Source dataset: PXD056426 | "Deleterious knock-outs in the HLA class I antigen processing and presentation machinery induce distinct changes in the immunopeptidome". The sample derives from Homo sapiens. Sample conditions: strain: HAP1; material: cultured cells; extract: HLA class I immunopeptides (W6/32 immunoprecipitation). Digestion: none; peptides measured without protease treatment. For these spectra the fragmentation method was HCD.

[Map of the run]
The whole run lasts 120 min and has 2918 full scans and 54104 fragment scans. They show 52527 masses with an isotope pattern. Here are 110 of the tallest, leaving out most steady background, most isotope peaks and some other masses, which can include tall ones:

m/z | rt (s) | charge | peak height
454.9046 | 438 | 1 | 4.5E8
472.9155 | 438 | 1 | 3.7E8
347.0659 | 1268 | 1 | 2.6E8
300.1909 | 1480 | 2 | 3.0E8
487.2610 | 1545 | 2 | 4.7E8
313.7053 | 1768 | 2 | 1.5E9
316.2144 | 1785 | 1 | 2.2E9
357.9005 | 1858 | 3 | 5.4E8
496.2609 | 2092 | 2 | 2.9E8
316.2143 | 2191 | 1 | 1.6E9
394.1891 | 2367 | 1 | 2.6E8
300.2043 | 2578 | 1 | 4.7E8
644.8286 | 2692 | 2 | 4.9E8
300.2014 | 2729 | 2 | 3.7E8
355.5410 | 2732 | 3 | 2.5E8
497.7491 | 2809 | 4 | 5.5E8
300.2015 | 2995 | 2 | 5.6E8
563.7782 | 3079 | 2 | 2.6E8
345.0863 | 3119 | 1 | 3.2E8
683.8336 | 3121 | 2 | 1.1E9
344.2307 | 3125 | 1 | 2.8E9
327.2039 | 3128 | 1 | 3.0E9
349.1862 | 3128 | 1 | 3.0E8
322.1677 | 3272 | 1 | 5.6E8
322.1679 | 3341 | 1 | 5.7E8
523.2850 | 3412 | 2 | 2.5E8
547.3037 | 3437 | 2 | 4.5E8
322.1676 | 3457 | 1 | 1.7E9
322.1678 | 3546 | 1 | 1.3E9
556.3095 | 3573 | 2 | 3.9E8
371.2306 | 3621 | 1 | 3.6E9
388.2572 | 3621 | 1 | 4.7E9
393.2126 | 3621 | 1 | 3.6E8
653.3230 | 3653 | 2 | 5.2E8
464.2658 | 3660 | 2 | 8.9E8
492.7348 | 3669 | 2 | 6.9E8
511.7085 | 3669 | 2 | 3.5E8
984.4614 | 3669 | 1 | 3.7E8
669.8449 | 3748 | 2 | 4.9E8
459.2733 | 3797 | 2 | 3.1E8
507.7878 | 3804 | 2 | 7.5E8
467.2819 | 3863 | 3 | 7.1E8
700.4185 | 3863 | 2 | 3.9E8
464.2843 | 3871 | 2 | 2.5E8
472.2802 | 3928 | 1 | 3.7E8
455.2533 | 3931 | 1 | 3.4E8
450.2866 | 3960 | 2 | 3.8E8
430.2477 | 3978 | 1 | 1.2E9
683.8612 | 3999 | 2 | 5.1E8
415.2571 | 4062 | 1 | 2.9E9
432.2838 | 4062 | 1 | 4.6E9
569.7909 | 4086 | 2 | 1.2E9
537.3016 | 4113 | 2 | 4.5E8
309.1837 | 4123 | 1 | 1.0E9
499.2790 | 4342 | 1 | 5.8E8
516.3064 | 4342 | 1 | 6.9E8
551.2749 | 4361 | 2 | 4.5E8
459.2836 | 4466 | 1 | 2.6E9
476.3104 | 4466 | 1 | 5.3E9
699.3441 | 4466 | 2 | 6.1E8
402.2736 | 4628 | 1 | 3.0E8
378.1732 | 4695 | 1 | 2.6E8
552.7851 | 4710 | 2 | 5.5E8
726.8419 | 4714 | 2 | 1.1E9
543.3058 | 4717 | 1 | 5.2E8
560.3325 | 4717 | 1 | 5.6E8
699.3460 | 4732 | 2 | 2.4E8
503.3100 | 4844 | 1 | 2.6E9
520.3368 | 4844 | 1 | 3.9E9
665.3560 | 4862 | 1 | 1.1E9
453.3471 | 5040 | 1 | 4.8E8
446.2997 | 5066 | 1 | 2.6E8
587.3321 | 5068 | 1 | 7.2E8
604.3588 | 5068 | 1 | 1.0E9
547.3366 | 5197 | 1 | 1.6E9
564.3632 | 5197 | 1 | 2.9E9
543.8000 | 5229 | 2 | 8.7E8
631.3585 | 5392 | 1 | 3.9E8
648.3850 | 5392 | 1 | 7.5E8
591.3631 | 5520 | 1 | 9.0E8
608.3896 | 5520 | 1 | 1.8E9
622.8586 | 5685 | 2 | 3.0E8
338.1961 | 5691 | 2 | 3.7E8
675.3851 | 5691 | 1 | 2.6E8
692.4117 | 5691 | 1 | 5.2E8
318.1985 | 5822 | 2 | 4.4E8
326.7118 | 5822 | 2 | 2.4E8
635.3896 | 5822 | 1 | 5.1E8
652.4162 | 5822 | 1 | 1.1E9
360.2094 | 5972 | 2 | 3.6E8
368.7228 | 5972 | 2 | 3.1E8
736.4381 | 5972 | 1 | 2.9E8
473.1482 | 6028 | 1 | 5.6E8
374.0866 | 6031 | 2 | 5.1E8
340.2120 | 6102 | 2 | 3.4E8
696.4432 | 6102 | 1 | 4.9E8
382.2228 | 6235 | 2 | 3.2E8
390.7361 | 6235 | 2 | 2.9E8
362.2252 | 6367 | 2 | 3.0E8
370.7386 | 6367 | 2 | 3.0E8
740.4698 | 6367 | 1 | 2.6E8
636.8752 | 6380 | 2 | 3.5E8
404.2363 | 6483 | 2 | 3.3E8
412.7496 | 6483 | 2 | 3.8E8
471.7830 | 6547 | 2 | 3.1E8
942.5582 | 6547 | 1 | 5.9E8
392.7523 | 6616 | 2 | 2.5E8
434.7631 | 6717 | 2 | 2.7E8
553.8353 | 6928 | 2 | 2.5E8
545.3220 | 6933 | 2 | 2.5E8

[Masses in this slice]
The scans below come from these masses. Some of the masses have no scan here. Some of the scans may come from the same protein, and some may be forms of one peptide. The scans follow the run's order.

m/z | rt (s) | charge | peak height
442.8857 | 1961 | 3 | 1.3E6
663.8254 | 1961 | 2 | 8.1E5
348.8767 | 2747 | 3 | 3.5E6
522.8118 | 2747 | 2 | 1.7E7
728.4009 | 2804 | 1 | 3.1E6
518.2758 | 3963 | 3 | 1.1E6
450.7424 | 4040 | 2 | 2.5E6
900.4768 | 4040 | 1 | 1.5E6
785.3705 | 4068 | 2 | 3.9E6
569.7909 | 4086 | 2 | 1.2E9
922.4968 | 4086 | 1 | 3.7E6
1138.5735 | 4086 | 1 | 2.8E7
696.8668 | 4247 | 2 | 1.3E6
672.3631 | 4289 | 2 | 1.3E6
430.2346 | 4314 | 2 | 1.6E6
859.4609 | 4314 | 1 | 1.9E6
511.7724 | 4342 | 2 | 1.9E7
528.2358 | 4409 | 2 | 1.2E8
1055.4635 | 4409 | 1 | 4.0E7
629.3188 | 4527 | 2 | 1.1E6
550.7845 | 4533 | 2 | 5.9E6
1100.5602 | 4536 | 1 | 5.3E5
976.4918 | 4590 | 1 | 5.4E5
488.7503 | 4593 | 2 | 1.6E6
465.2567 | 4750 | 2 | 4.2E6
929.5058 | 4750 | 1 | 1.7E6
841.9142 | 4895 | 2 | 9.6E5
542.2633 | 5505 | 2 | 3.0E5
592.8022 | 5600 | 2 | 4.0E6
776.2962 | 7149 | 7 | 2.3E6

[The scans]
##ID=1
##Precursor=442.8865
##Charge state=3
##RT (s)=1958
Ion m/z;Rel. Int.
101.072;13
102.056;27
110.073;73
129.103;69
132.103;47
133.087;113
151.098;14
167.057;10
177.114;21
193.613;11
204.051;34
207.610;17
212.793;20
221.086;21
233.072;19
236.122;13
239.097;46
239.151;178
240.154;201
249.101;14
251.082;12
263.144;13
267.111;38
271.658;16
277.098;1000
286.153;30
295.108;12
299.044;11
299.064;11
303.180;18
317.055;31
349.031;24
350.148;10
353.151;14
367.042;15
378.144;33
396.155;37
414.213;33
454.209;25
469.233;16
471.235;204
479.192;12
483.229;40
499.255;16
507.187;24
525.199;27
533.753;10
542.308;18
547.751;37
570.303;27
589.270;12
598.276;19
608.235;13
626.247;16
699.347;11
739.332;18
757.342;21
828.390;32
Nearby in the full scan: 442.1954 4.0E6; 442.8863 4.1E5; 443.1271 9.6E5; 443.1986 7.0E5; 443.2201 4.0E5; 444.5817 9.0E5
Explained peaks: y1 at 132.10 | y4 at 499.26 | y6 at 757.34 | b2 at 286.15 | b3 at 414.21 | b3++ at 207.61 | b4 at 471.24 | b4++ at 236.12 | b5 at 570.30 | b6 at 699.35 | b7 at 828.39 | b8++ at 483.23 | b9++ at 547.75 | b10++ at 598.28 | y6-H2O at 739.33 | b4-NH3 at 454.21 | b10-H2O++ at 589.27 | a5 at 542.31 | internal-EEH-H2O at 378.14 | internal-EEH at 396.16 | internal-EEHE at 525.20 | immonium Q at 101.07 | immonium E at 102.06 | immonium H at 110.07
Candidates, best first: {"REQGVEEHETL": "secure, 99%"}
Source protein: Talin-1 (TLN1, Q9Y490)

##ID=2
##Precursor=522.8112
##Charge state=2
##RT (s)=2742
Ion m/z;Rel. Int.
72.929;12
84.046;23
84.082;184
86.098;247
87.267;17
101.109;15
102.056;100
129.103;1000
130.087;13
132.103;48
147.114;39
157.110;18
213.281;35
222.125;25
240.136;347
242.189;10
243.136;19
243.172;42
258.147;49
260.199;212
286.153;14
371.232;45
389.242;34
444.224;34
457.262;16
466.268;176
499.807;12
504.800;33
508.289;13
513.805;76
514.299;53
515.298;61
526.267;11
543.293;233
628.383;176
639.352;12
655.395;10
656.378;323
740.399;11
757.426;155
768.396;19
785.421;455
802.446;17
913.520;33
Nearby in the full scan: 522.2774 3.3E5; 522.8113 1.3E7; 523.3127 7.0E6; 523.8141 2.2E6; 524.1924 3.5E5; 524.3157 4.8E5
Explained peaks: y1 at 132.10 | y2 at 260.20 | y3 at 389.24 | b2 at 286.15 | b4 at 444.22 | b5 at 543.29 | b6 at 656.38 | b7 at 785.42 | b8 at 913.52 | b8++ at 457.26 | y2-H2O at 242.19 | y2-NH3 at 243.17 | y3-H2O at 371.23 | b5-NH3 at 526.27 | b6-NH3 at 639.35 | b7-NH3 at 768.40 | a5 at 515.30 | a6 at 628.38 | a7 at 757.43 | prec-H2O++ at 513.81 | prec-NH3++ at 514.30 | internal-EK-H2O at 240.14 | internal-IE at 243.14 | internal-EK at 258.15 | immonium E-H2O at 84.05 | immonium K-NH3 at 84.08 | immonium L/I at 86.10 | immonium K at 101.11 | immonium E at 102.06
Candidates, best first: {"RETGVIEKL": "secure, 99%"}
Source protein: Cold shock domain-containing protein E1 (CSDE1, O75534)

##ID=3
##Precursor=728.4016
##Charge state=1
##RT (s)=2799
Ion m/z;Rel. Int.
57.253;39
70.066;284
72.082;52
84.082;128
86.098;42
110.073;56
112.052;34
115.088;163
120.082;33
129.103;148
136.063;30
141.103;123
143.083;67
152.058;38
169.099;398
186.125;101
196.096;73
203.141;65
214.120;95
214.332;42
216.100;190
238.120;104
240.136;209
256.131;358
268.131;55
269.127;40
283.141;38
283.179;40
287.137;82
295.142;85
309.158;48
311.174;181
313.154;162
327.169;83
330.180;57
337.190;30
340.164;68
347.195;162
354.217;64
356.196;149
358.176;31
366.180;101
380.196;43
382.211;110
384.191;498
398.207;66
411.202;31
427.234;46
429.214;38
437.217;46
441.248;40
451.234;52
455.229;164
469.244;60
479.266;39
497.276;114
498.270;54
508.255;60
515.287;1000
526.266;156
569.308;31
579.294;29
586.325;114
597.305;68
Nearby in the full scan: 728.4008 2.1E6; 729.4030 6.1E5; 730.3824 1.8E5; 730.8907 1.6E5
Explained peaks: y2 at 203.14 | y4 at 347.20 | y6 at 515.29 | y7 at 586.33 | b2 at 143.08 | b3 at 214.12 | b4 at 311.17 | b5 at 382.21 | b6 at 469.24 | b7 at 526.27 | b8 at 597.31 | y6-H2O at 497.28 | b6-H2O at 451.23 | b7-H2O at 508.26 | b8-H2O at 579.29 | a2 at 115.09 | a3 at 186.13 | a4 at 283.18 | a5 at 354.22 | a6 at 441.25 | a7 at 498.27 | a8 at 569.31 | internal-AP-CO at 141.10 | internal-AP at 169.10 | internal-ASG at 216.10 | internal-PAS-H2O at 238.12 | internal-AAP at 240.14 | internal-PAS at 256.13 | internal-ASGA at 287.14 | internal-PASG at 313.15 | internal-APAS at 327.17 | internal-PASGA at 384.19 | immonium P at 70.07 | immonium L/I at 86.10
Candidates, best first: {"AAAPASGAL": "secure, 99%"}
Source protein: ATP synthase F(1) complex subunit beta, mitochondrial (ATP5F1B, P06576)

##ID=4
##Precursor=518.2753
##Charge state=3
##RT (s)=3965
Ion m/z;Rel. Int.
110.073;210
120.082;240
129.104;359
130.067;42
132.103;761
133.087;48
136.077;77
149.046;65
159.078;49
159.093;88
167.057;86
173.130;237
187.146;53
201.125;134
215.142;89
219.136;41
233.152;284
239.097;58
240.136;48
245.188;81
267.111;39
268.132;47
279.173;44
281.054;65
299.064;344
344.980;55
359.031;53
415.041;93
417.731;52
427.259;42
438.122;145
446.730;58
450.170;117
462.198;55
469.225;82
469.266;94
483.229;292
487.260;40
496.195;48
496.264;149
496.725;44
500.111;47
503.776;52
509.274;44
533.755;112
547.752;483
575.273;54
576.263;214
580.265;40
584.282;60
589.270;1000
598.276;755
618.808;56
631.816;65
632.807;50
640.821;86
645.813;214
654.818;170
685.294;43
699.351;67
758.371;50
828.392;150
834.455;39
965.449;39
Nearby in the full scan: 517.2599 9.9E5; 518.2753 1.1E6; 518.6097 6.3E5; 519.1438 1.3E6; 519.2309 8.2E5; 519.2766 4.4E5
Against scan 1, the neutral mass is about 226.17 Da heavier. The peaks in common include scan 1's b6, b7, b8++, b9++, b10++ and y1.
Explained peaks: y1 at 132.10 | y2 at 245.19 | b6 at 699.35 | b7 at 828.39 | b8 at 965.45 | b8++ at 483.23 | b9++ at 547.75 | b10++ at 598.28 | b11++ at 654.82 | b10-H2O++ at 589.27 | b11-H2O++ at 645.81 | internal-TL-CO at 187.15 | internal-TL at 215.14 | internal-EH at 267.11 | immonium H at 110.07
Candidates, best first: {"REQGVEEHETLLL": "secure, 99%"}
Source protein: Talin-1 (TLN1, Q9Y490)

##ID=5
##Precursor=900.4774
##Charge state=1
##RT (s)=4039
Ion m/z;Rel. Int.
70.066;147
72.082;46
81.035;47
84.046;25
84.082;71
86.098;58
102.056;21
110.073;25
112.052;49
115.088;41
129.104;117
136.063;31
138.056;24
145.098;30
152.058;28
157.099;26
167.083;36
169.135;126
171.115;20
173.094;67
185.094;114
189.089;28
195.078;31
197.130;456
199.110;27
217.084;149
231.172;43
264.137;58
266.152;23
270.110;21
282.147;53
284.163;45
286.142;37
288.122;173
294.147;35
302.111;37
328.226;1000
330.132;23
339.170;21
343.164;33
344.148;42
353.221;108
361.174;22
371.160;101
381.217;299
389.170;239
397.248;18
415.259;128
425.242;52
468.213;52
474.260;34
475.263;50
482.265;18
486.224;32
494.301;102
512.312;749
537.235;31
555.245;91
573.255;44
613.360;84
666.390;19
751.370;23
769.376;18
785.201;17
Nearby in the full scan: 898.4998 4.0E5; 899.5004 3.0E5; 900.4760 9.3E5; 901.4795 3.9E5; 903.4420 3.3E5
Explained peaks: y2 at 231.17 | y3 at 328.23 | y4 at 415.26 | y5 at 512.31 | y6 at 613.36 | b2 at 217.08 | b3 at 288.12 | b4 at 389.17 | b5 at 486.22 | b6 at 573.26 | b8 at 769.38 | y4-H2O at 397.25 | y5-H2O at 494.30 | y7-H2O at 666.39 | b4-H2O at 371.16 | b5-H2O at 468.21 | b6-H2O at 555.25 | b8-H2O at 751.37 | a2 at 189.09 | a4 at 361.17 | internal-AT-CO at 145.10 | internal-PS-CO at 157.10 | internal-PS-H2O at 167.08 | internal-PV-CO at 169.14 | internal-TP-CO at 171.12 | internal-AT at 173.09 | internal-PS at 185.09 | internal-PV at 197.13 | internal-TP at 199.11 | internal-PSP-H2O at 264.14 | internal-SPV-H2O at 266.15 | internal-PSP at 282.15 | internal-SPV at 284.16 | internal-TPS at 286.14 | internal-PSPV at 381.22 | immonium P at 70.07 | immonium V at 72.08 | immonium E-H2O at 84.05 | immonium L/I at 86.10 | immonium E at 102.06
Candidates, best first: {"SEATPSPVL": "secure, 99%"}
Source protein: Reticulon-4 (RTN4, Q9NQC3)

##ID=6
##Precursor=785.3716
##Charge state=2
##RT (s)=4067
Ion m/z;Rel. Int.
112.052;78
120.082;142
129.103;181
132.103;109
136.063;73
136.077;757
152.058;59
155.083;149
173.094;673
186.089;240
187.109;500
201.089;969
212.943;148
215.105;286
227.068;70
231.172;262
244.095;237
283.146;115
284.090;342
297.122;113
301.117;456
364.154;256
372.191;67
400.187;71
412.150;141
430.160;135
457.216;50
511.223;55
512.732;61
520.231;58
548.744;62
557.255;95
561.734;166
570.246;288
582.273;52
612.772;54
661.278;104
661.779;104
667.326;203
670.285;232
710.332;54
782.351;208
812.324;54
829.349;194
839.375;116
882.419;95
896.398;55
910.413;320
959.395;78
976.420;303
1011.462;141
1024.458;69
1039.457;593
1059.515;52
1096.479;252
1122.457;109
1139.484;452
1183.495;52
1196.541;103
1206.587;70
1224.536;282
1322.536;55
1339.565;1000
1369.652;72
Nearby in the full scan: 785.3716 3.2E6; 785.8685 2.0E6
Explained peaks: y1 at 132.10 | y2 at 231.17 | y9 at 1059.52 | y10 at 1206.59 | y11 at 1369.65 | b2 at 201.09 | b3 at 364.15 | b4 at 511.22 | b5 at 667.33 | b6 at 782.35 | b7 at 910.41 | b8 at 1039.46 | b8++ at 520.23 | b9 at 1096.48 | b9++ at 548.74 | b10 at 1224.54 | b10++ at 612.77 | b11 at 1339.57 | b11++ at 670.29 | b11-NH3 at 1322.54 | b11-H2O++ at 661.28 | b11-NH3++ at 661.78 | a2 at 173.09 | a7 at 882.42 | a8 at 1011.46 | a10 at 1196.54 | internal-GQ at 186.09 | internal-DV-CO at 187.11 | internal-DV at 215.11 | internal-DQ at 244.10 | internal-GQD at 301.12 | internal-GQDV at 400.19 | internal-DQEG at 430.16 | internal-YFRD at 582.27 | immonium F at 120.08 | immonium Y at 136.08
Candidates, best first: {"AEYFRDQEGQDVL": "secure, 99%"}
Source protein: ATP synthase F(1) complex subunit beta, mitochondrial (ATP5F1B, P06576)

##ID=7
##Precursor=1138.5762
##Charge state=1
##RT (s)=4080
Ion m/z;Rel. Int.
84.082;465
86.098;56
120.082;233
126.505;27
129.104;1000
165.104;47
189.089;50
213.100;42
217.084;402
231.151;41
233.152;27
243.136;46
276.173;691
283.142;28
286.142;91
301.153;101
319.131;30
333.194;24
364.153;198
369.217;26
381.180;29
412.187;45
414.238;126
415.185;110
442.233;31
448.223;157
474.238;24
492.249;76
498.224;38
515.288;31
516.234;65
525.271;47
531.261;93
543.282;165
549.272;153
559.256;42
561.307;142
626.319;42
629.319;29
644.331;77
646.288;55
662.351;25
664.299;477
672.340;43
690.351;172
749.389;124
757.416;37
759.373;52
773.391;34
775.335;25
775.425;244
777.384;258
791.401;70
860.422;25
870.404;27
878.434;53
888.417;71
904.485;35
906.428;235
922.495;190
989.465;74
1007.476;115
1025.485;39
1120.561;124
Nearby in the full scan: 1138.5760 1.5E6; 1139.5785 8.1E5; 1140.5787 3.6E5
Explained peaks: y2 at 233.15 | y7 at 775.43 | y8 at 922.50 | b2 at 217.08 | b3 at 364.15 | b4 at 492.25 | b5 at 549.27 | b6 at 664.30 | b7 at 777.38 | b8 at 906.43 | b9 at 1007.48 | y6-H2O at 629.32 | y7-H2O at 757.42 | y8-H2O at 904.49 | b5-H2O at 531.26 | b6-H2O at 646.29 | b7-H2O at 759.37 | b8-H2O at 888.42 | b9-H2O at 989.47 | a2 at 189.09 | a7 at 749.39 | a8 at 878.43 | prec-H2O at 1120.56 | internal-LE at 243.14 | internal-FK at 276.17 | internal-GDL at 286.14 | internal-KGD at 301.15 | internal-FKG at 333.19 | internal-KGDL at 414.24 | internal-GDLE at 415.19 | internal-FKGD at 448.22 | immonium K-NH3 at 84.08 | immonium L/I at 86.10 | immonium F at 120.08
Candidates, best first: {"SEFKGDLETL": "secure, 99%"}
Source protein: Cold shock domain-containing protein E1 (CSDE1, O75534)

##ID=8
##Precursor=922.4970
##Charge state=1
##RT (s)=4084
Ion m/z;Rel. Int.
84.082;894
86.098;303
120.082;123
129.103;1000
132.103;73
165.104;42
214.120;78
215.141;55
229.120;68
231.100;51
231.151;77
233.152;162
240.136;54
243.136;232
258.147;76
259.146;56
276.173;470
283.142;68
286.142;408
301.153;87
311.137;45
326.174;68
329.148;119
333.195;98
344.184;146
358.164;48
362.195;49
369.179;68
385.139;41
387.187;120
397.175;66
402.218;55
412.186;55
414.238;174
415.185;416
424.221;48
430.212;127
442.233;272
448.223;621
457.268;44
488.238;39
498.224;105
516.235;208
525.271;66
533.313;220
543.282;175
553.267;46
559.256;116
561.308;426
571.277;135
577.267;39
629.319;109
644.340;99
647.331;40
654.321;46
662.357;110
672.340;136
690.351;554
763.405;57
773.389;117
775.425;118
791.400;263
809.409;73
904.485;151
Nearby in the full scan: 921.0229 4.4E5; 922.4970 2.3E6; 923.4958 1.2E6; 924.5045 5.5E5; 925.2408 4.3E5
Against scan 7, the neutral mass is about 216.08 Da lighter. The peaks in common include that scan's y2 and y7. Shifted by that mass: scan 7's b4 to 276.17 (b2 here), b5 to 333.20 (b3 here), b6 to 448.22 (b4 here), b7 to 561.31 (b5 here), b8 to 690.35 (b6 here).
Explained peaks: y1 at 132.10 | y2 at 233.15 | y3 at 362.20 | y6 at 647.33 | y7 at 775.43 | b2 at 276.17 | b3 at 333.20 | b4 at 448.22 | b5 at 561.31 | b6 at 690.35 | b7 at 791.40 | y2-H2O at 215.14 | y3-H2O at 344.18 | y4-H2O at 457.27 | y6-H2O at 629.32 | b4-H2O at 430.21 | b6-H2O at 672.34 | b7-H2O at 773.39 | a5 at 533.31 | a6 at 662.36 | a7 at 763.41 | prec-H2O at 904.49 | internal-GDL at 286.14 | internal-KGD at 301.15 | internal-DLE at 358.16 | internal-KGDL at 414.24 | internal-GDLE at 415.19 | immonium K-NH3 at 84.08 | immonium L/I at 86.10 | immonium F at 120.08
Candidates, best first: {"FKGDLETL": "secure, 99%"}
Source protein: Cold shock domain-containing protein E1 (CSDE1, O75534)

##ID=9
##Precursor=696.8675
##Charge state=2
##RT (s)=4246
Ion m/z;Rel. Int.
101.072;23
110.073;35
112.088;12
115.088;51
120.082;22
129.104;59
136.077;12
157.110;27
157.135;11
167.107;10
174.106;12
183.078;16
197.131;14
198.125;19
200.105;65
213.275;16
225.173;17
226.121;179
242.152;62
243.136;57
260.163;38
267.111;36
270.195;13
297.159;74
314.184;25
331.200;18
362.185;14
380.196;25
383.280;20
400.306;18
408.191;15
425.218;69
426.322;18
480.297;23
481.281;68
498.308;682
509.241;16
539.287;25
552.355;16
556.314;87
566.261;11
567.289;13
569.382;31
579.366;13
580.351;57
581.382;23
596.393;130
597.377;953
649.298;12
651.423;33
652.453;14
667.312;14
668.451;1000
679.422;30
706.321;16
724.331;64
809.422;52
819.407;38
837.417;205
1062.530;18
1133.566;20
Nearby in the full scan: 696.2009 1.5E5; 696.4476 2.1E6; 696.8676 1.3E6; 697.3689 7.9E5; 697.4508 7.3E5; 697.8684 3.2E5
Explained peaks: y2 at 260.16 | y3 at 331.20 | y5 at 556.31 | b2 at 267.11 | b3 at 380.20 | b4 at 509.24 | b5 at 566.26 | b6 at 667.31 | b7 at 724.33 | b8 at 837.42 | b10 at 1062.53 | b11 at 1133.57 | b11++ at 567.29 | y2-H2O at 242.15 | y2-NH3 at 243.14 | y5-NH3 at 539.29 | b3-H2O at 362.19 | b6-H2O at 649.30 | b7-H2O at 706.32 | b8-H2O at 819.41 | a8 at 809.42 | immonium Q at 101.07 | immonium H at 110.07
Candidates, best first: {"HEIEGTGLPQAQL": "secure, 99%"}
Source protein: Protein Niban 2 (NIBAN2, Q96TA1)

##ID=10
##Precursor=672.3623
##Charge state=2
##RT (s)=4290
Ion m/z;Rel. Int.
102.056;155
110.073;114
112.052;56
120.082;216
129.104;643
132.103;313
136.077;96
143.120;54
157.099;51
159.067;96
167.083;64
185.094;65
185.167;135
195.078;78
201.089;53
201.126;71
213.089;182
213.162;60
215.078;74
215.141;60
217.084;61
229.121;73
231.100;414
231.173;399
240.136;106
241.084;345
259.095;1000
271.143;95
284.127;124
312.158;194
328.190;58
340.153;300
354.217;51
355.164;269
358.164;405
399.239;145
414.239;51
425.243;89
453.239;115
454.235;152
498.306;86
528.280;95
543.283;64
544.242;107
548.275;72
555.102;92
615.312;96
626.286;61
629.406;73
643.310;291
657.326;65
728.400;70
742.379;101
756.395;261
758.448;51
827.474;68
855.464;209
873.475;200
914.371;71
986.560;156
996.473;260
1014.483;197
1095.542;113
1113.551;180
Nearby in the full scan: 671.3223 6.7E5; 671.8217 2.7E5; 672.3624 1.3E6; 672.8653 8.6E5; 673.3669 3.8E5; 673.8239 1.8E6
Explained peaks: y1 at 132.10 | y2 at 231.17 | y6 at 629.41 | y7 at 758.45 | y8 at 873.48 | y9 at 986.56 | b2 at 259.10 | b3 at 358.16 | b9 at 1014.48 | b10 at 1113.55 | y2-H2O at 213.16 | y8-H2O at 855.46 | b2-H2O at 241.08 | b3-H2O at 340.15 | b4-H2O at 453.24 | b9-H2O at 996.47 | b10-H2O at 1095.54 | b10-H2O++ at 548.28 | a1 at 102.06 | a2 at 231.10 | internal-EV-CO at 201.13 | internal-EV at 229.12 | internal-GNV at 271.14 | internal-VID at 328.19 | internal-KGNV at 399.24
Candidates, best first: {"EEVIDEKGNVVL": "secure, 99%"}
Source protein: Rab3 GTPase-activating protein catalytic subunit (RAB3GAP1, Q15042)

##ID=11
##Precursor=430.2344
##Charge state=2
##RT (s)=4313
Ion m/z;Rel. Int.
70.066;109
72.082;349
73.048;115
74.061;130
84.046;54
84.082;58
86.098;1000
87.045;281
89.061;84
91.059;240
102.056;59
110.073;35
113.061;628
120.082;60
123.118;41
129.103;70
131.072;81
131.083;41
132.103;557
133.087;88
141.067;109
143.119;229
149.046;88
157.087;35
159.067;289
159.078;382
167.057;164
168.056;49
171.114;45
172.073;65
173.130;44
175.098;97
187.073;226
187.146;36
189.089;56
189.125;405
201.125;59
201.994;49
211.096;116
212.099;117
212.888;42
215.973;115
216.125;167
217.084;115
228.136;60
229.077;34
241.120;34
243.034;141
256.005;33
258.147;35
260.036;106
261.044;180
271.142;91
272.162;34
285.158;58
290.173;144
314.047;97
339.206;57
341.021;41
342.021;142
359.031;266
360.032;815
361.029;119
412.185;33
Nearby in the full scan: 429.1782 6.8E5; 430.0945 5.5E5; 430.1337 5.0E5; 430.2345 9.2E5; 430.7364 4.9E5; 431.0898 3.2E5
Explained peaks: y1 at 132.10 | y2 at 189.13 | y3 at 290.17 | b2 at 187.07 | y2-H2O at 171.11 | a2 at 159.08 | a3 at 272.16 | internal-GVT at 258.15 | internal-NGV at 271.14 | internal-ING at 285.16 | immonium V at 72.08 | immonium T at 74.06 | immonium E-H2O at 84.05 | immonium L/I at 86.10 | immonium E at 102.06
Candidates, best first: {"GEINGVTGL": "secure, 98%"}
Source protein: Intersectin-2 (ITSN2, Q9NZM3)

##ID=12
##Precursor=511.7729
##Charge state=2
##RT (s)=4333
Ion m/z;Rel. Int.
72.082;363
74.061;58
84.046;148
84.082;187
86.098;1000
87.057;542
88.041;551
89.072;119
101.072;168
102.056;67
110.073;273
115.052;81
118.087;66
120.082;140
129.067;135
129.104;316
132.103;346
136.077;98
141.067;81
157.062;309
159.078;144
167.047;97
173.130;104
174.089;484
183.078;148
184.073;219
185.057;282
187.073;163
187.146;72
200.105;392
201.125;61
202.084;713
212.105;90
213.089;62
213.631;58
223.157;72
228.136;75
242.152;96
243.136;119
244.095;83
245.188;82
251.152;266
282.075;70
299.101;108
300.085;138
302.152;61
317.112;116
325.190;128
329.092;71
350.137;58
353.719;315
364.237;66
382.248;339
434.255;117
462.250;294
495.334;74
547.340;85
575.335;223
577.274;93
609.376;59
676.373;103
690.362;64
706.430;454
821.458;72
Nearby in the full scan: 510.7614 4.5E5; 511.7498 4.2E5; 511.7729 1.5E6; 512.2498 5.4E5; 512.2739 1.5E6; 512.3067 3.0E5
Explained peaks: y1 at 132.10 | y2 at 245.19 | y3 at 382.25 | y4 at 495.33 | y5 at 609.38 | y6 at 706.43 | y6++ at 353.72 | y7 at 821.46 | b2 at 202.08 | b3 at 317.11 | y3-H2O at 364.24 | b2-H2O at 184.07 | b2-NH3 at 185.06 | b3-H2O at 299.10 | b3-NH3 at 300.09 | a1 at 87.06 | a2 at 174.09 | internal-PN at 212.11 | internal-DP at 213.09 | internal-LH-CO at 223.16 | internal-NL at 228.14 | internal-LH at 251.15 | internal-PNL at 325.19 | internal-PNLH at 462.25 | internal-PNLHL at 575.34 | immonium L/I at 86.10 | immonium D at 88.04 | immonium H at 110.07
Candidates, best first: {"NSDPNLHLL": "secure, 99%"}
Source protein: Protein Niban 2 (NIBAN2, Q96TA1)

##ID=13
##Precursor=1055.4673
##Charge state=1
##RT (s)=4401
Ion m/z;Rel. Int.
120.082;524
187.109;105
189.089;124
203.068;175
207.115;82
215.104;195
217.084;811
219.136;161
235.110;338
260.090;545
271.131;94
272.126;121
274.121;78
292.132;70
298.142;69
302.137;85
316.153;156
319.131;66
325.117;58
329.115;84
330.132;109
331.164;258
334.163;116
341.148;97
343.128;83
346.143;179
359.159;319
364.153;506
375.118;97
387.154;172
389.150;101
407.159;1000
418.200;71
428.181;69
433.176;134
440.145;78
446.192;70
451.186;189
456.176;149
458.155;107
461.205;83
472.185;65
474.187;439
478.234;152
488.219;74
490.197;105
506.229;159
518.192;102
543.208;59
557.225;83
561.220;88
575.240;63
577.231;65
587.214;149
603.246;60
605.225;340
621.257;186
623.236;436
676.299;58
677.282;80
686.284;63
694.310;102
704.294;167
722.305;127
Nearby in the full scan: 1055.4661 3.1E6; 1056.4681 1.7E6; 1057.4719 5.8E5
Explained peaks: y2 at 219.14 | y3 at 334.16 | b2 at 217.08 | b3 at 364.15 | b4 at 451.19 | b6 at 623.24 | b7 at 722.31 | y3-H2O at 316.15 | b5-H2O at 490.20 | b6-H2O at 605.23 | b7-H2O at 704.29 | a2 at 189.09 | a7 at 694.31 | internal-SGD at 260.09 | internal-GDV at 272.13 | internal-FSG-H2O at 274.12 | internal-FSG at 292.13 | internal-VDS at 302.14 | internal-DVD at 330.13 | internal-SGDV at 359.16 | internal-GDVD at 387.15 | internal-FSGD at 407.16 | immonium F at 120.08
Candidates, best first: {"SEFSGDVDSL": "secure, 99%"}
Source protein: Cold shock domain-containing protein E1 (CSDE1, O75534)

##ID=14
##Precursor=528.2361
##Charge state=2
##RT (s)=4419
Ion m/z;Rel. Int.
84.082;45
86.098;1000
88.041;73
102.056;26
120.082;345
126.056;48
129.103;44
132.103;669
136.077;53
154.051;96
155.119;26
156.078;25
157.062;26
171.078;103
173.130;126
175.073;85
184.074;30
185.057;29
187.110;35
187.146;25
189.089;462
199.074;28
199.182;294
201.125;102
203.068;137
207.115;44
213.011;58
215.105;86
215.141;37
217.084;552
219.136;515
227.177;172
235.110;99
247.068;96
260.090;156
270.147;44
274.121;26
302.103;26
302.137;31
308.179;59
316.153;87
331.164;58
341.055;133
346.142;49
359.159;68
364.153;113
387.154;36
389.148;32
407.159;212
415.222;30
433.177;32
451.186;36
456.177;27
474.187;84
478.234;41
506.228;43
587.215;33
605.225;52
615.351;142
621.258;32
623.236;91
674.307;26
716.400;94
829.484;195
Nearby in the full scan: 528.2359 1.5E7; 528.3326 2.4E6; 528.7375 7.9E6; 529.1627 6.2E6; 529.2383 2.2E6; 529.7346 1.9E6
The same neutral mass as scan 13, at another charge and at about the same time. The peaks in common include that scan's b2, b3, b4, b6 and y2.
Explained peaks: y1 at 132.10 | y2 at 219.14 | b2 at 217.08 | b3 at 364.15 | b4 at 451.19 | b6 at 623.24 | y2-H2O at 201.13 | y3-H2O at 316.15 | y4-H2O at 415.22 | y7-H2O at 674.31 | b2-H2O at 199.07 | b3-H2O at 346.14 | b4-H2O at 433.18 | b6-H2O at 605.23 | a2 at 189.09 | internal-DS-CO at 175.07 | internal-DS-H2O at 185.06 | internal-DV-CO at 187.11 | internal-DS at 203.07 | internal-FS-CO at 207.12 | internal-DV at 215.11 | internal-FS at 235.11 | internal-SGD at 260.09 | internal-VDS at 302.14 | internal-SGDV at 359.16 | internal-GDVD at 387.15 | internal-FSGD at 407.16 | immonium L/I at 86.10 | immonium D at 88.04 | immonium E at 102.06 | immonium F at 120.08
Candidates, best first: {"SEFSGDVDSL": "secure, 99%"}
Source protein: Cold shock domain-containing protein E1 (CSDE1, O75534)

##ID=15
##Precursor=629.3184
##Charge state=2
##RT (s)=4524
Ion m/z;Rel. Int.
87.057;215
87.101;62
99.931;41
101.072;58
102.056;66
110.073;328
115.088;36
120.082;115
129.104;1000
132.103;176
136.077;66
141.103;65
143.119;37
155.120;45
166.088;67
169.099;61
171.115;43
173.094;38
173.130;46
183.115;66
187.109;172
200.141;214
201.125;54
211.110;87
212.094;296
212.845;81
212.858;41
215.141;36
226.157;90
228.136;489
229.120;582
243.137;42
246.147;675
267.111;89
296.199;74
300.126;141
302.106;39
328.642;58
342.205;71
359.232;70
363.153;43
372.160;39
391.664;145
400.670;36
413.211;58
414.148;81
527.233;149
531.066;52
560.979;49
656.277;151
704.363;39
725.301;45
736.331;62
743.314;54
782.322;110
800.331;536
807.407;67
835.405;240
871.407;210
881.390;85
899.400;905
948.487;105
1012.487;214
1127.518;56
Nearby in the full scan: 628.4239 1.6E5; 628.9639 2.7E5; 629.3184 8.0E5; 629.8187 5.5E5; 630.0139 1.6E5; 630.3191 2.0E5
Explained peaks: y1 at 132.10 | y2 at 246.15 | y3 at 359.23 | b2 at 267.11 | b3 at 414.15 | b4 at 527.23 | b5 at 656.28 | b5++ at 328.64 | b6 at 743.31 | b6++ at 372.16 | b7 at 800.33 | b7++ at 400.67 | b8 at 899.40 | b9 at 1012.49 | y2-H2O at 228.14 | y2-NH3 at 229.12 | y3-NH3 at 342.21 | b6-H2O at 725.30 | b6-H2O++ at 363.15 | b7-CH4SO at 736.33 | b7-H2O at 782.32 | b7-H2O++ at 391.66 | b8-CH4SO at 835.41 | b8-H2O at 881.39 | b9-CH4SO at 948.49 | a8 at 871.41 | internal-IE-CO at 215.14 | internal-IE at 243.14 | immonium N at 87.06 | immonium E at 102.06 | immonium H at 110.07
Candidates, best first: {"HEM[Oxidation]IESGVINL": "secure, 99%"}
Source protein: ATP synthase F(1) complex subunit beta, mitochondrial (ATP5F1B, P06576)

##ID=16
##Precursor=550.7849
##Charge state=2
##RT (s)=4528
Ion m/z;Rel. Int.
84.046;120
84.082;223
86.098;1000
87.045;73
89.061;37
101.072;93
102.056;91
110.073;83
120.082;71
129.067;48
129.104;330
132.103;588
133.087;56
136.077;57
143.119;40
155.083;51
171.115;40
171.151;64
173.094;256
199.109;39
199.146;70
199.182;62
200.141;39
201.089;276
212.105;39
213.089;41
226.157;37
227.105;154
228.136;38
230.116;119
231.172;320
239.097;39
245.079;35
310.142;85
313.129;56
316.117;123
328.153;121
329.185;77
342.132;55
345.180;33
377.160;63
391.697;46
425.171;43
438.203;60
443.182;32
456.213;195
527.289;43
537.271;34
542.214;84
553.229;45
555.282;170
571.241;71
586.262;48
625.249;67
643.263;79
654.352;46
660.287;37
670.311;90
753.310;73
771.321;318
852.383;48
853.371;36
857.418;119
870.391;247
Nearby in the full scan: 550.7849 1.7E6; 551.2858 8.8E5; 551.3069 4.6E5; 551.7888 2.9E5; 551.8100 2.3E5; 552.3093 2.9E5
Explained peaks: y1 at 132.10 | y2 at 231.17 | b2 at 201.09 | b3 at 316.12 | b5 at 542.21 | b6 at 643.26 | b7 at 771.32 | b8 at 870.39 | b6-H2O at 625.25 | b7-H2O at 753.31 | b8-H2O at 852.38 | b8-NH3 at 853.37 | a2 at 173.09 | internal-VV-CO at 171.15 | internal-PE-CO at 199.11 | internal-VV at 199.15 | internal-QV-CO at 200.14 | internal-TQ-H2O at 212.11 | internal-DP at 213.09 | internal-PE at 227.11 | internal-QV at 228.14 | internal-TQ at 230.12 | internal-ED at 245.08 | internal-PET-H2O at 310.14 | internal-PET at 328.15 | internal-TQV at 329.19 | internal-EDP at 342.13 | internal-DPET at 443.18 | internal-PETQ at 456.21 | internal-PETQV at 555.28 | internal-PETQVV at 654.35 | immonium E-H2O at 84.05 | immonium L/I at 86.10 | immonium Q at 101.07 | immonium E at 102.06
Candidates, best first: {"AEDPETQVVL": "secure, 99%"}
Source protein: Talin-1 (TLN1, Q9Y490)

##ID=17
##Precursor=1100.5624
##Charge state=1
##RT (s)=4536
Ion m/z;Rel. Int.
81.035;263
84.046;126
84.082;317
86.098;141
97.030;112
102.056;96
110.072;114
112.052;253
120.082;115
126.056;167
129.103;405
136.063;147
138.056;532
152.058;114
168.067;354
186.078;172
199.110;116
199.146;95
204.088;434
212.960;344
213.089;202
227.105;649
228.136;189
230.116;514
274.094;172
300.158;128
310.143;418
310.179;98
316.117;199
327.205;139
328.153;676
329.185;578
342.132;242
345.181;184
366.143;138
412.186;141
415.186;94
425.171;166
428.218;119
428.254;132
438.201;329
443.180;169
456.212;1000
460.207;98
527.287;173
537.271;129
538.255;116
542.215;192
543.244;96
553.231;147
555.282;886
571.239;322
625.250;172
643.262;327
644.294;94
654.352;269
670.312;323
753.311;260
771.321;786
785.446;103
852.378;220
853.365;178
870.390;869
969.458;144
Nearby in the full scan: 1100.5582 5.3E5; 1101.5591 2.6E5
Same neutral mass as scan 16, in a different charge state and at about the same time. Recurring here: scan 16's b3, b5, b6, b7 and b8.
Explained peaks: y7 at 785.45 | b3 at 316.12 | b5 at 542.22 | b6 at 643.26 | b7 at 771.32 | b8 at 870.39 | b9 at 969.46 | b6-H2O at 625.25 | b7-H2O at 753.31 | b8-H2O at 852.38 | b8-NH3 at 853.37 | internal-PET-H2O at 310.14 | internal-QVV at 327.21 | internal-PET at 328.15 | internal-TQV at 329.19 | internal-EDP at 342.13 | internal-TQVV at 428.25 | internal-DPET at 443.18 | internal-PETQ at 456.21 | internal-PETQV at 555.28 | internal-PETQVV at 654.35 | immonium E-H2O at 84.05 | immonium L/I at 86.10 | immonium E at 102.06
Candidates, best first: {"AEDPETQVVL": "secure, 99%"}
Source protein: Talin-1 (TLN1, Q9Y490)

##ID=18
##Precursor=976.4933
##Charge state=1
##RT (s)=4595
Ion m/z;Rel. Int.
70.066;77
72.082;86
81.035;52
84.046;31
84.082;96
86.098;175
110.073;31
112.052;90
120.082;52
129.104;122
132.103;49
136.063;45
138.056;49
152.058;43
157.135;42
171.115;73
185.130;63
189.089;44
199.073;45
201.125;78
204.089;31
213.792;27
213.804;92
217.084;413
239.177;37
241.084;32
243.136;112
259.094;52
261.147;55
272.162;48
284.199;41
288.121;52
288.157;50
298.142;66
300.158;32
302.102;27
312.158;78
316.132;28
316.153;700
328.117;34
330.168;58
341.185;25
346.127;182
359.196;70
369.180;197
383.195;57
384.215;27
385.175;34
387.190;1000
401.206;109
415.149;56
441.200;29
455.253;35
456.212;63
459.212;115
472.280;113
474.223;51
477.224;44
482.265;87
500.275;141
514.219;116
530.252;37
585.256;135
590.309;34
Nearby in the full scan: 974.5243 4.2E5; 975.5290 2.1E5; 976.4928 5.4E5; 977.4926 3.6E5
Explained peaks: y1 at 132.10 | y2 at 261.15 | y4 at 477.22 | y5 at 590.31 | b2 at 217.08 | b3 at 316.15 | b4 at 387.19 | b5 at 500.28 | y2-H2O at 243.14 | y4-H2O at 459.21 | b4-H2O at 369.18 | b5-H2O at 482.27 | a2 at 189.09 | a3 at 288.16 | a4 at 359.20 | a5 at 472.28 | internal-AI-CO at 157.14 | internal-VA at 171.12 | internal-AI at 185.13 | internal-IS at 201.13 | internal-EE-H2O at 241.08 | internal-EE at 259.09 | internal-AIS at 272.16 | internal-VAI at 284.20 | internal-EVA at 300.16 | internal-ISE-H2O at 312.16 | internal-SEE-H2O at 328.12 | internal-ISE at 330.17 | internal-SEE at 346.13 | internal-AISE at 401.21 | immonium V at 72.08 | immonium E-H2O at 84.05 | immonium L/I at 86.10
Candidates, best first: {"SEVAISEEL": "secure, 99%"}
Source protein: Reticulon-4 (RTN4, Q9NQC3)

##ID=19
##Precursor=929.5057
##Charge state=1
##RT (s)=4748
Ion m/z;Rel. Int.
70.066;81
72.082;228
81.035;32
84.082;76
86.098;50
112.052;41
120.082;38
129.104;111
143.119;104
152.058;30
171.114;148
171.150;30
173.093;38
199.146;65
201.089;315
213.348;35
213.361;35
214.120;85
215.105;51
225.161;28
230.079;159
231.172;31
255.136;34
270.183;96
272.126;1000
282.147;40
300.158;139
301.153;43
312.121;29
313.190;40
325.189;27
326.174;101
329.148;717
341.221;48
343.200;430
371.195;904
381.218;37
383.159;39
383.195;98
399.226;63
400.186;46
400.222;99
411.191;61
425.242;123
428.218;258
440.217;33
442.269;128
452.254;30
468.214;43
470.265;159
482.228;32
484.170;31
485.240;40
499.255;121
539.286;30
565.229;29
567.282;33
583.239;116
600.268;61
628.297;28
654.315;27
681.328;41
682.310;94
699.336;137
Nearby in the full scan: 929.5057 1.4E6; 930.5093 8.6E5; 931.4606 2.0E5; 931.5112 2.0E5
Explained peaks: y2 at 231.17 | b2 at 201.09 | b3 at 272.13 | b4 at 371.20 | b5 at 470.27 | b7 at 699.34 | b5-H2O at 452.25 | b6-NH3 at 567.28 | b7-H2O at 681.33 | b7-NH3 at 682.31 | a2 at 173.09 | a4 at 343.20 | a5 at 442.27 | internal-AV-CO at 143.12 | internal-AV at 171.11 | internal-VV-CO at 171.15 | internal-VV at 199.15 | internal-VN at 214.12 | internal-DV at 215.11 | internal-ND at 230.08 | internal-AVV at 270.18 | internal-EAV-H2O at 282.15 | internal-EAV at 300.16 | internal-VVN at 313.19 | internal-VND at 329.15 | internal-EAVV at 399.23 | internal-VVND at 428.22 | immonium V at 72.08 | immonium L/I at 86.10
Candidates, best first: {"AEAVVNDVL": "secure, 99%"}
Source protein: GSK3B-interacting protein (GSKIP, Q9P0R6)

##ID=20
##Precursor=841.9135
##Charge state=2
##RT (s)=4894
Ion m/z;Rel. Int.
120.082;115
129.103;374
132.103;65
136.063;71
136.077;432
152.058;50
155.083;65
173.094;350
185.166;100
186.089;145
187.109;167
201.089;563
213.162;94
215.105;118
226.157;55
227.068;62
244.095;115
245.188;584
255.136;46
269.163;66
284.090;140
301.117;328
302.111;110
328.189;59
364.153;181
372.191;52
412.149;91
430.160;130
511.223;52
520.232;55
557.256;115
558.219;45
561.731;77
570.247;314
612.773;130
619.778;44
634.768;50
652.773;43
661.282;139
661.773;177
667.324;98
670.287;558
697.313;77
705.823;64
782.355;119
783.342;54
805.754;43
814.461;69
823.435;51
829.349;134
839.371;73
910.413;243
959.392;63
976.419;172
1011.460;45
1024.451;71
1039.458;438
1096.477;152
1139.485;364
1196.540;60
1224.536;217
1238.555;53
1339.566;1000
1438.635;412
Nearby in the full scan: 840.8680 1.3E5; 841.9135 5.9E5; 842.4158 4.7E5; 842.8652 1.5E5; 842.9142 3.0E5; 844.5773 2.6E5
Compared with scan 6, the neutral mass is about 113.08 Da heavier. The peaks in common include that scan's b8, b8++, b9, b10, b10++, b11, b11++ and y1.
Explained peaks: y1 at 132.10 | y2 at 245.19 | b2 at 201.09 | b3 at 364.15 | b4 at 511.22 | b5 at 667.32 | b6 at 782.36 | b7 at 910.41 | b8 at 1039.46 | b8++ at 520.23 | b9 at 1096.48 | b10 at 1224.54 | b10++ at 612.77 | b11 at 1339.57 | b11++ at 670.29 | b12 at 1438.64 | b11-H2O++ at 661.28 | b11-NH3++ at 661.77 | a2 at 173.09 | a8 at 1011.46 | a10 at 1196.54 | internal-VL-CO at 185.17 | internal-GQ at 186.09 | internal-DV-CO at 187.11 | internal-VL at 213.16 | internal-DV at 215.11 | internal-DQ at 244.10 | internal-GQD at 301.12 | internal-DVL at 328.19 | internal-DQEG at 430.16 | immonium F at 120.08 | immonium Y at 136.08
Candidates, best first: {"AEYFRDQEGQDVLL": "secure, 99%"}
Source protein: ATP synthase F(1) complex subunit beta, mitochondrial (ATP5F1B, P06576)

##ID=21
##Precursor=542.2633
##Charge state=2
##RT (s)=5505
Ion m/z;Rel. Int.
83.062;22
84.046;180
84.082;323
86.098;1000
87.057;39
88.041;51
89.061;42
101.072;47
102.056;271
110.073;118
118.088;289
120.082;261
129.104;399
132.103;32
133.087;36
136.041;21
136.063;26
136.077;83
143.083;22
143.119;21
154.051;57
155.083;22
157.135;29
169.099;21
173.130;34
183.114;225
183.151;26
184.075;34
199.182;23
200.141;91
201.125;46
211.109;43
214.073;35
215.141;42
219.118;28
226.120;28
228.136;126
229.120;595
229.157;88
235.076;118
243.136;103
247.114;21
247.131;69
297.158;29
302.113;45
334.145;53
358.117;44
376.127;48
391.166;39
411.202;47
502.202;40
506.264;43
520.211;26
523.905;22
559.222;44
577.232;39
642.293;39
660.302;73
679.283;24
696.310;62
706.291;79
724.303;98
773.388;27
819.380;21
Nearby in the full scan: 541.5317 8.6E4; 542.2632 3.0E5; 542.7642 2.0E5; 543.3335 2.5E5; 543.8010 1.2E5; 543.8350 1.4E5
Explained peaks: y1 at 118.09 | y2 at 247.13 | b2 at 235.08 | b3 at 334.15 | b4 at 391.17 | b5 at 520.21 | b6 at 577.23 | b7 at 724.30 | y2-H2O at 229.12 | b5-H2O at 502.20 | b6-H2O at 559.22 | b7-CH4SO at 660.30 | b7-H2O at 706.29 | b8-CH4SO at 773.39 | b8-H2O at 819.38 | a7 at 696.31 | internal-IE-CO at 215.14 | internal-M[Oxidation]V-CO at 219.12 | internal-IE at 243.14 | internal-M[Oxidation]V at 247.11 | immonium E-H2O at 84.05 | immonium L/I at 86.10 | immonium E at 102.06 | immonium F at 120.08
Candidates, best first: {"SM[Oxidation]VGEGFIEV": "secure, 99%"}
Source protein: Protein PRRC2B (PRRC2B, Q5JSZ5)

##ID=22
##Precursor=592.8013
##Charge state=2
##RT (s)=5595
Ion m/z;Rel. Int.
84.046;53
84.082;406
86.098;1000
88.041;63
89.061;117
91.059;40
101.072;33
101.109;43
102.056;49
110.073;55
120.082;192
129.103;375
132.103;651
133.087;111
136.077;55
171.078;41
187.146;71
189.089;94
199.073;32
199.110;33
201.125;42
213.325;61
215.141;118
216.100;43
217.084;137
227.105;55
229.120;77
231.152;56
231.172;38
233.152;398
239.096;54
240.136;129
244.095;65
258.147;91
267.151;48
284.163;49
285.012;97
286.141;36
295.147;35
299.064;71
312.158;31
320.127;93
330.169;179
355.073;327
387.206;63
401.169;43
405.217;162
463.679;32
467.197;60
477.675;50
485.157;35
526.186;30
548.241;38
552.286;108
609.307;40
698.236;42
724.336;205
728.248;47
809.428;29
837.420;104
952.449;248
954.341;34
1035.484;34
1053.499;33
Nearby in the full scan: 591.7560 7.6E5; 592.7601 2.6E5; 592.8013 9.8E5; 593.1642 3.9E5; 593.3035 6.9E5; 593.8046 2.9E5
Explained peaks: y1 at 132.10 | y2 at 233.15 | b2 at 258.15 | b3 at 405.22 | b4 at 552.29 | b5 at 609.31 | b6 at 724.34 | b7 at 837.42 | b8 at 952.45 | b9 at 1053.50 | y2-H2O at 215.14 | y3-H2O at 330.17 | b2-H2O at 240.14 | b3-H2O at 387.21 | b9-H2O at 1035.48 | a1 at 101.11 | a7 at 809.43 | internal-DT-CO at 189.09 | internal-DT-H2O at 199.07 | internal-DL-CO at 201.13 | internal-DT at 217.08 | internal-DL at 229.12 | internal-FF-CO at 267.15 | internal-GDL at 286.14 | internal-FF at 295.15 | internal-FGD at 320.13 | internal-GDLD at 401.17 | internal-FFGD at 467.20 | immonium E-H2O at 84.05 | immonium K-NH3 at 84.08 | immonium L/I at 86.10 | immonium D at 88.04 | immonium E at 102.06 | immonium F at 120.08
Candidates, best first: {"KEFFGDLDTL": "secure, 99%"}
Source protein: AF4/FMR2 family member 2 (AFF2, P51816)

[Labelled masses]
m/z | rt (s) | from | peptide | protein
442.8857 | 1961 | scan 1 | REQGVEEHETL | TLN1
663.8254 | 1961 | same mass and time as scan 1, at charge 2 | REQGVEEHETL | TLN1
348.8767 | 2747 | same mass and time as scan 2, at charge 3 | RETGVIEKL | CSDE1
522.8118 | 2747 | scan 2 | RETGVIEKL | CSDE1
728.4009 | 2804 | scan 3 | AAAPASGAL | ATP5F1B
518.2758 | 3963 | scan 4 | REQGVEEHETLLL | TLN1
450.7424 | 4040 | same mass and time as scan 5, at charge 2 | SEATPSPVL | RTN4
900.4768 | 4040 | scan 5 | SEATPSPVL | RTN4
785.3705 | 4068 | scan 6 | AEYFRDQEGQDVL | ATP5F1B
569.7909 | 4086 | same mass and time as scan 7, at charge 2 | SEFKGDLETL | CSDE1
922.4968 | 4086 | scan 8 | FKGDLETL | CSDE1
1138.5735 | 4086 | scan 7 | SEFKGDLETL | CSDE1
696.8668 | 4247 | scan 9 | HEIEGTGLPQAQL | NIBAN2
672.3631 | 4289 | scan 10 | EEVIDEKGNVVL | RAB3GAP1
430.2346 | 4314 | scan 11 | GEINGVTGL | ITSN2
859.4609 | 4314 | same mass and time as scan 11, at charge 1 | GEINGVTGL | ITSN2
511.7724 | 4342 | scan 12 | NSDPNLHLL | NIBAN2
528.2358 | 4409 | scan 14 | SEFSGDVDSL | CSDE1
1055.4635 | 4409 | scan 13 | SEFSGDVDSL | CSDE1
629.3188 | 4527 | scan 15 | HEM[Oxidation]IESGVINL | ATP5F1B
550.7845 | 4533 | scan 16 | AEDPETQVVL | TLN1
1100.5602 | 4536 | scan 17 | AEDPETQVVL | TLN1
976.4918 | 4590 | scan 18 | SEVAISEEL | RTN4
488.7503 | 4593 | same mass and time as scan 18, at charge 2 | SEVAISEEL | RTN4
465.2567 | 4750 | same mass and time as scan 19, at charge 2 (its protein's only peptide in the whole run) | AEAVVNDVL | GSKIP (rests on one peptide)
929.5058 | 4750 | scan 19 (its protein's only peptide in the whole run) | AEAVVNDVL | GSKIP (rests on one peptide)
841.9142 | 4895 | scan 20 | AEYFRDQEGQDVLL | ATP5F1B
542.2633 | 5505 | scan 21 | SM[Oxidation]VGEGFIEV | PRRC2B
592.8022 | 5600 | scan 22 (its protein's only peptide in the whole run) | KEFFGDLDTL | AFF2 (rests on one peptide)
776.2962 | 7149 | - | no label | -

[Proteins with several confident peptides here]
- Scans 1, 4, 16 and 17: 3 peptides of Talin-1 (TLN1, Q9Y490). These scans cover residues 181-193 and 2071-2080 of its 2541 residues.
- Scans 2, 7, 8, 13 and 14: 4 peptides of Cold shock domain-containing protein E1 (CSDE1, O75534). These scans cover residues 25-33, 214-223 and 547-556 of its 798 residues.
- Scans 3, 6, 15 and 20: 4 peptides of ATP synthase F(1) complex subunit beta, mitochondrial (ATP5F1B, P06576). These scans cover residues 9-17, 248-258 and 290-303 of its 529 residues.
- Scans 5 and 18: 2 peptides of Reticulon-4 (RTN4, Q9NQC3). These scans cover residues 603-611 and 1079-1087 of its 1192 residues.
- Scans 9 and 12: 2 peptides of Protein Niban 2 (NIBAN2, Q96TA1). These scans cover residues 46-58 and 573-581 of its 746 residues.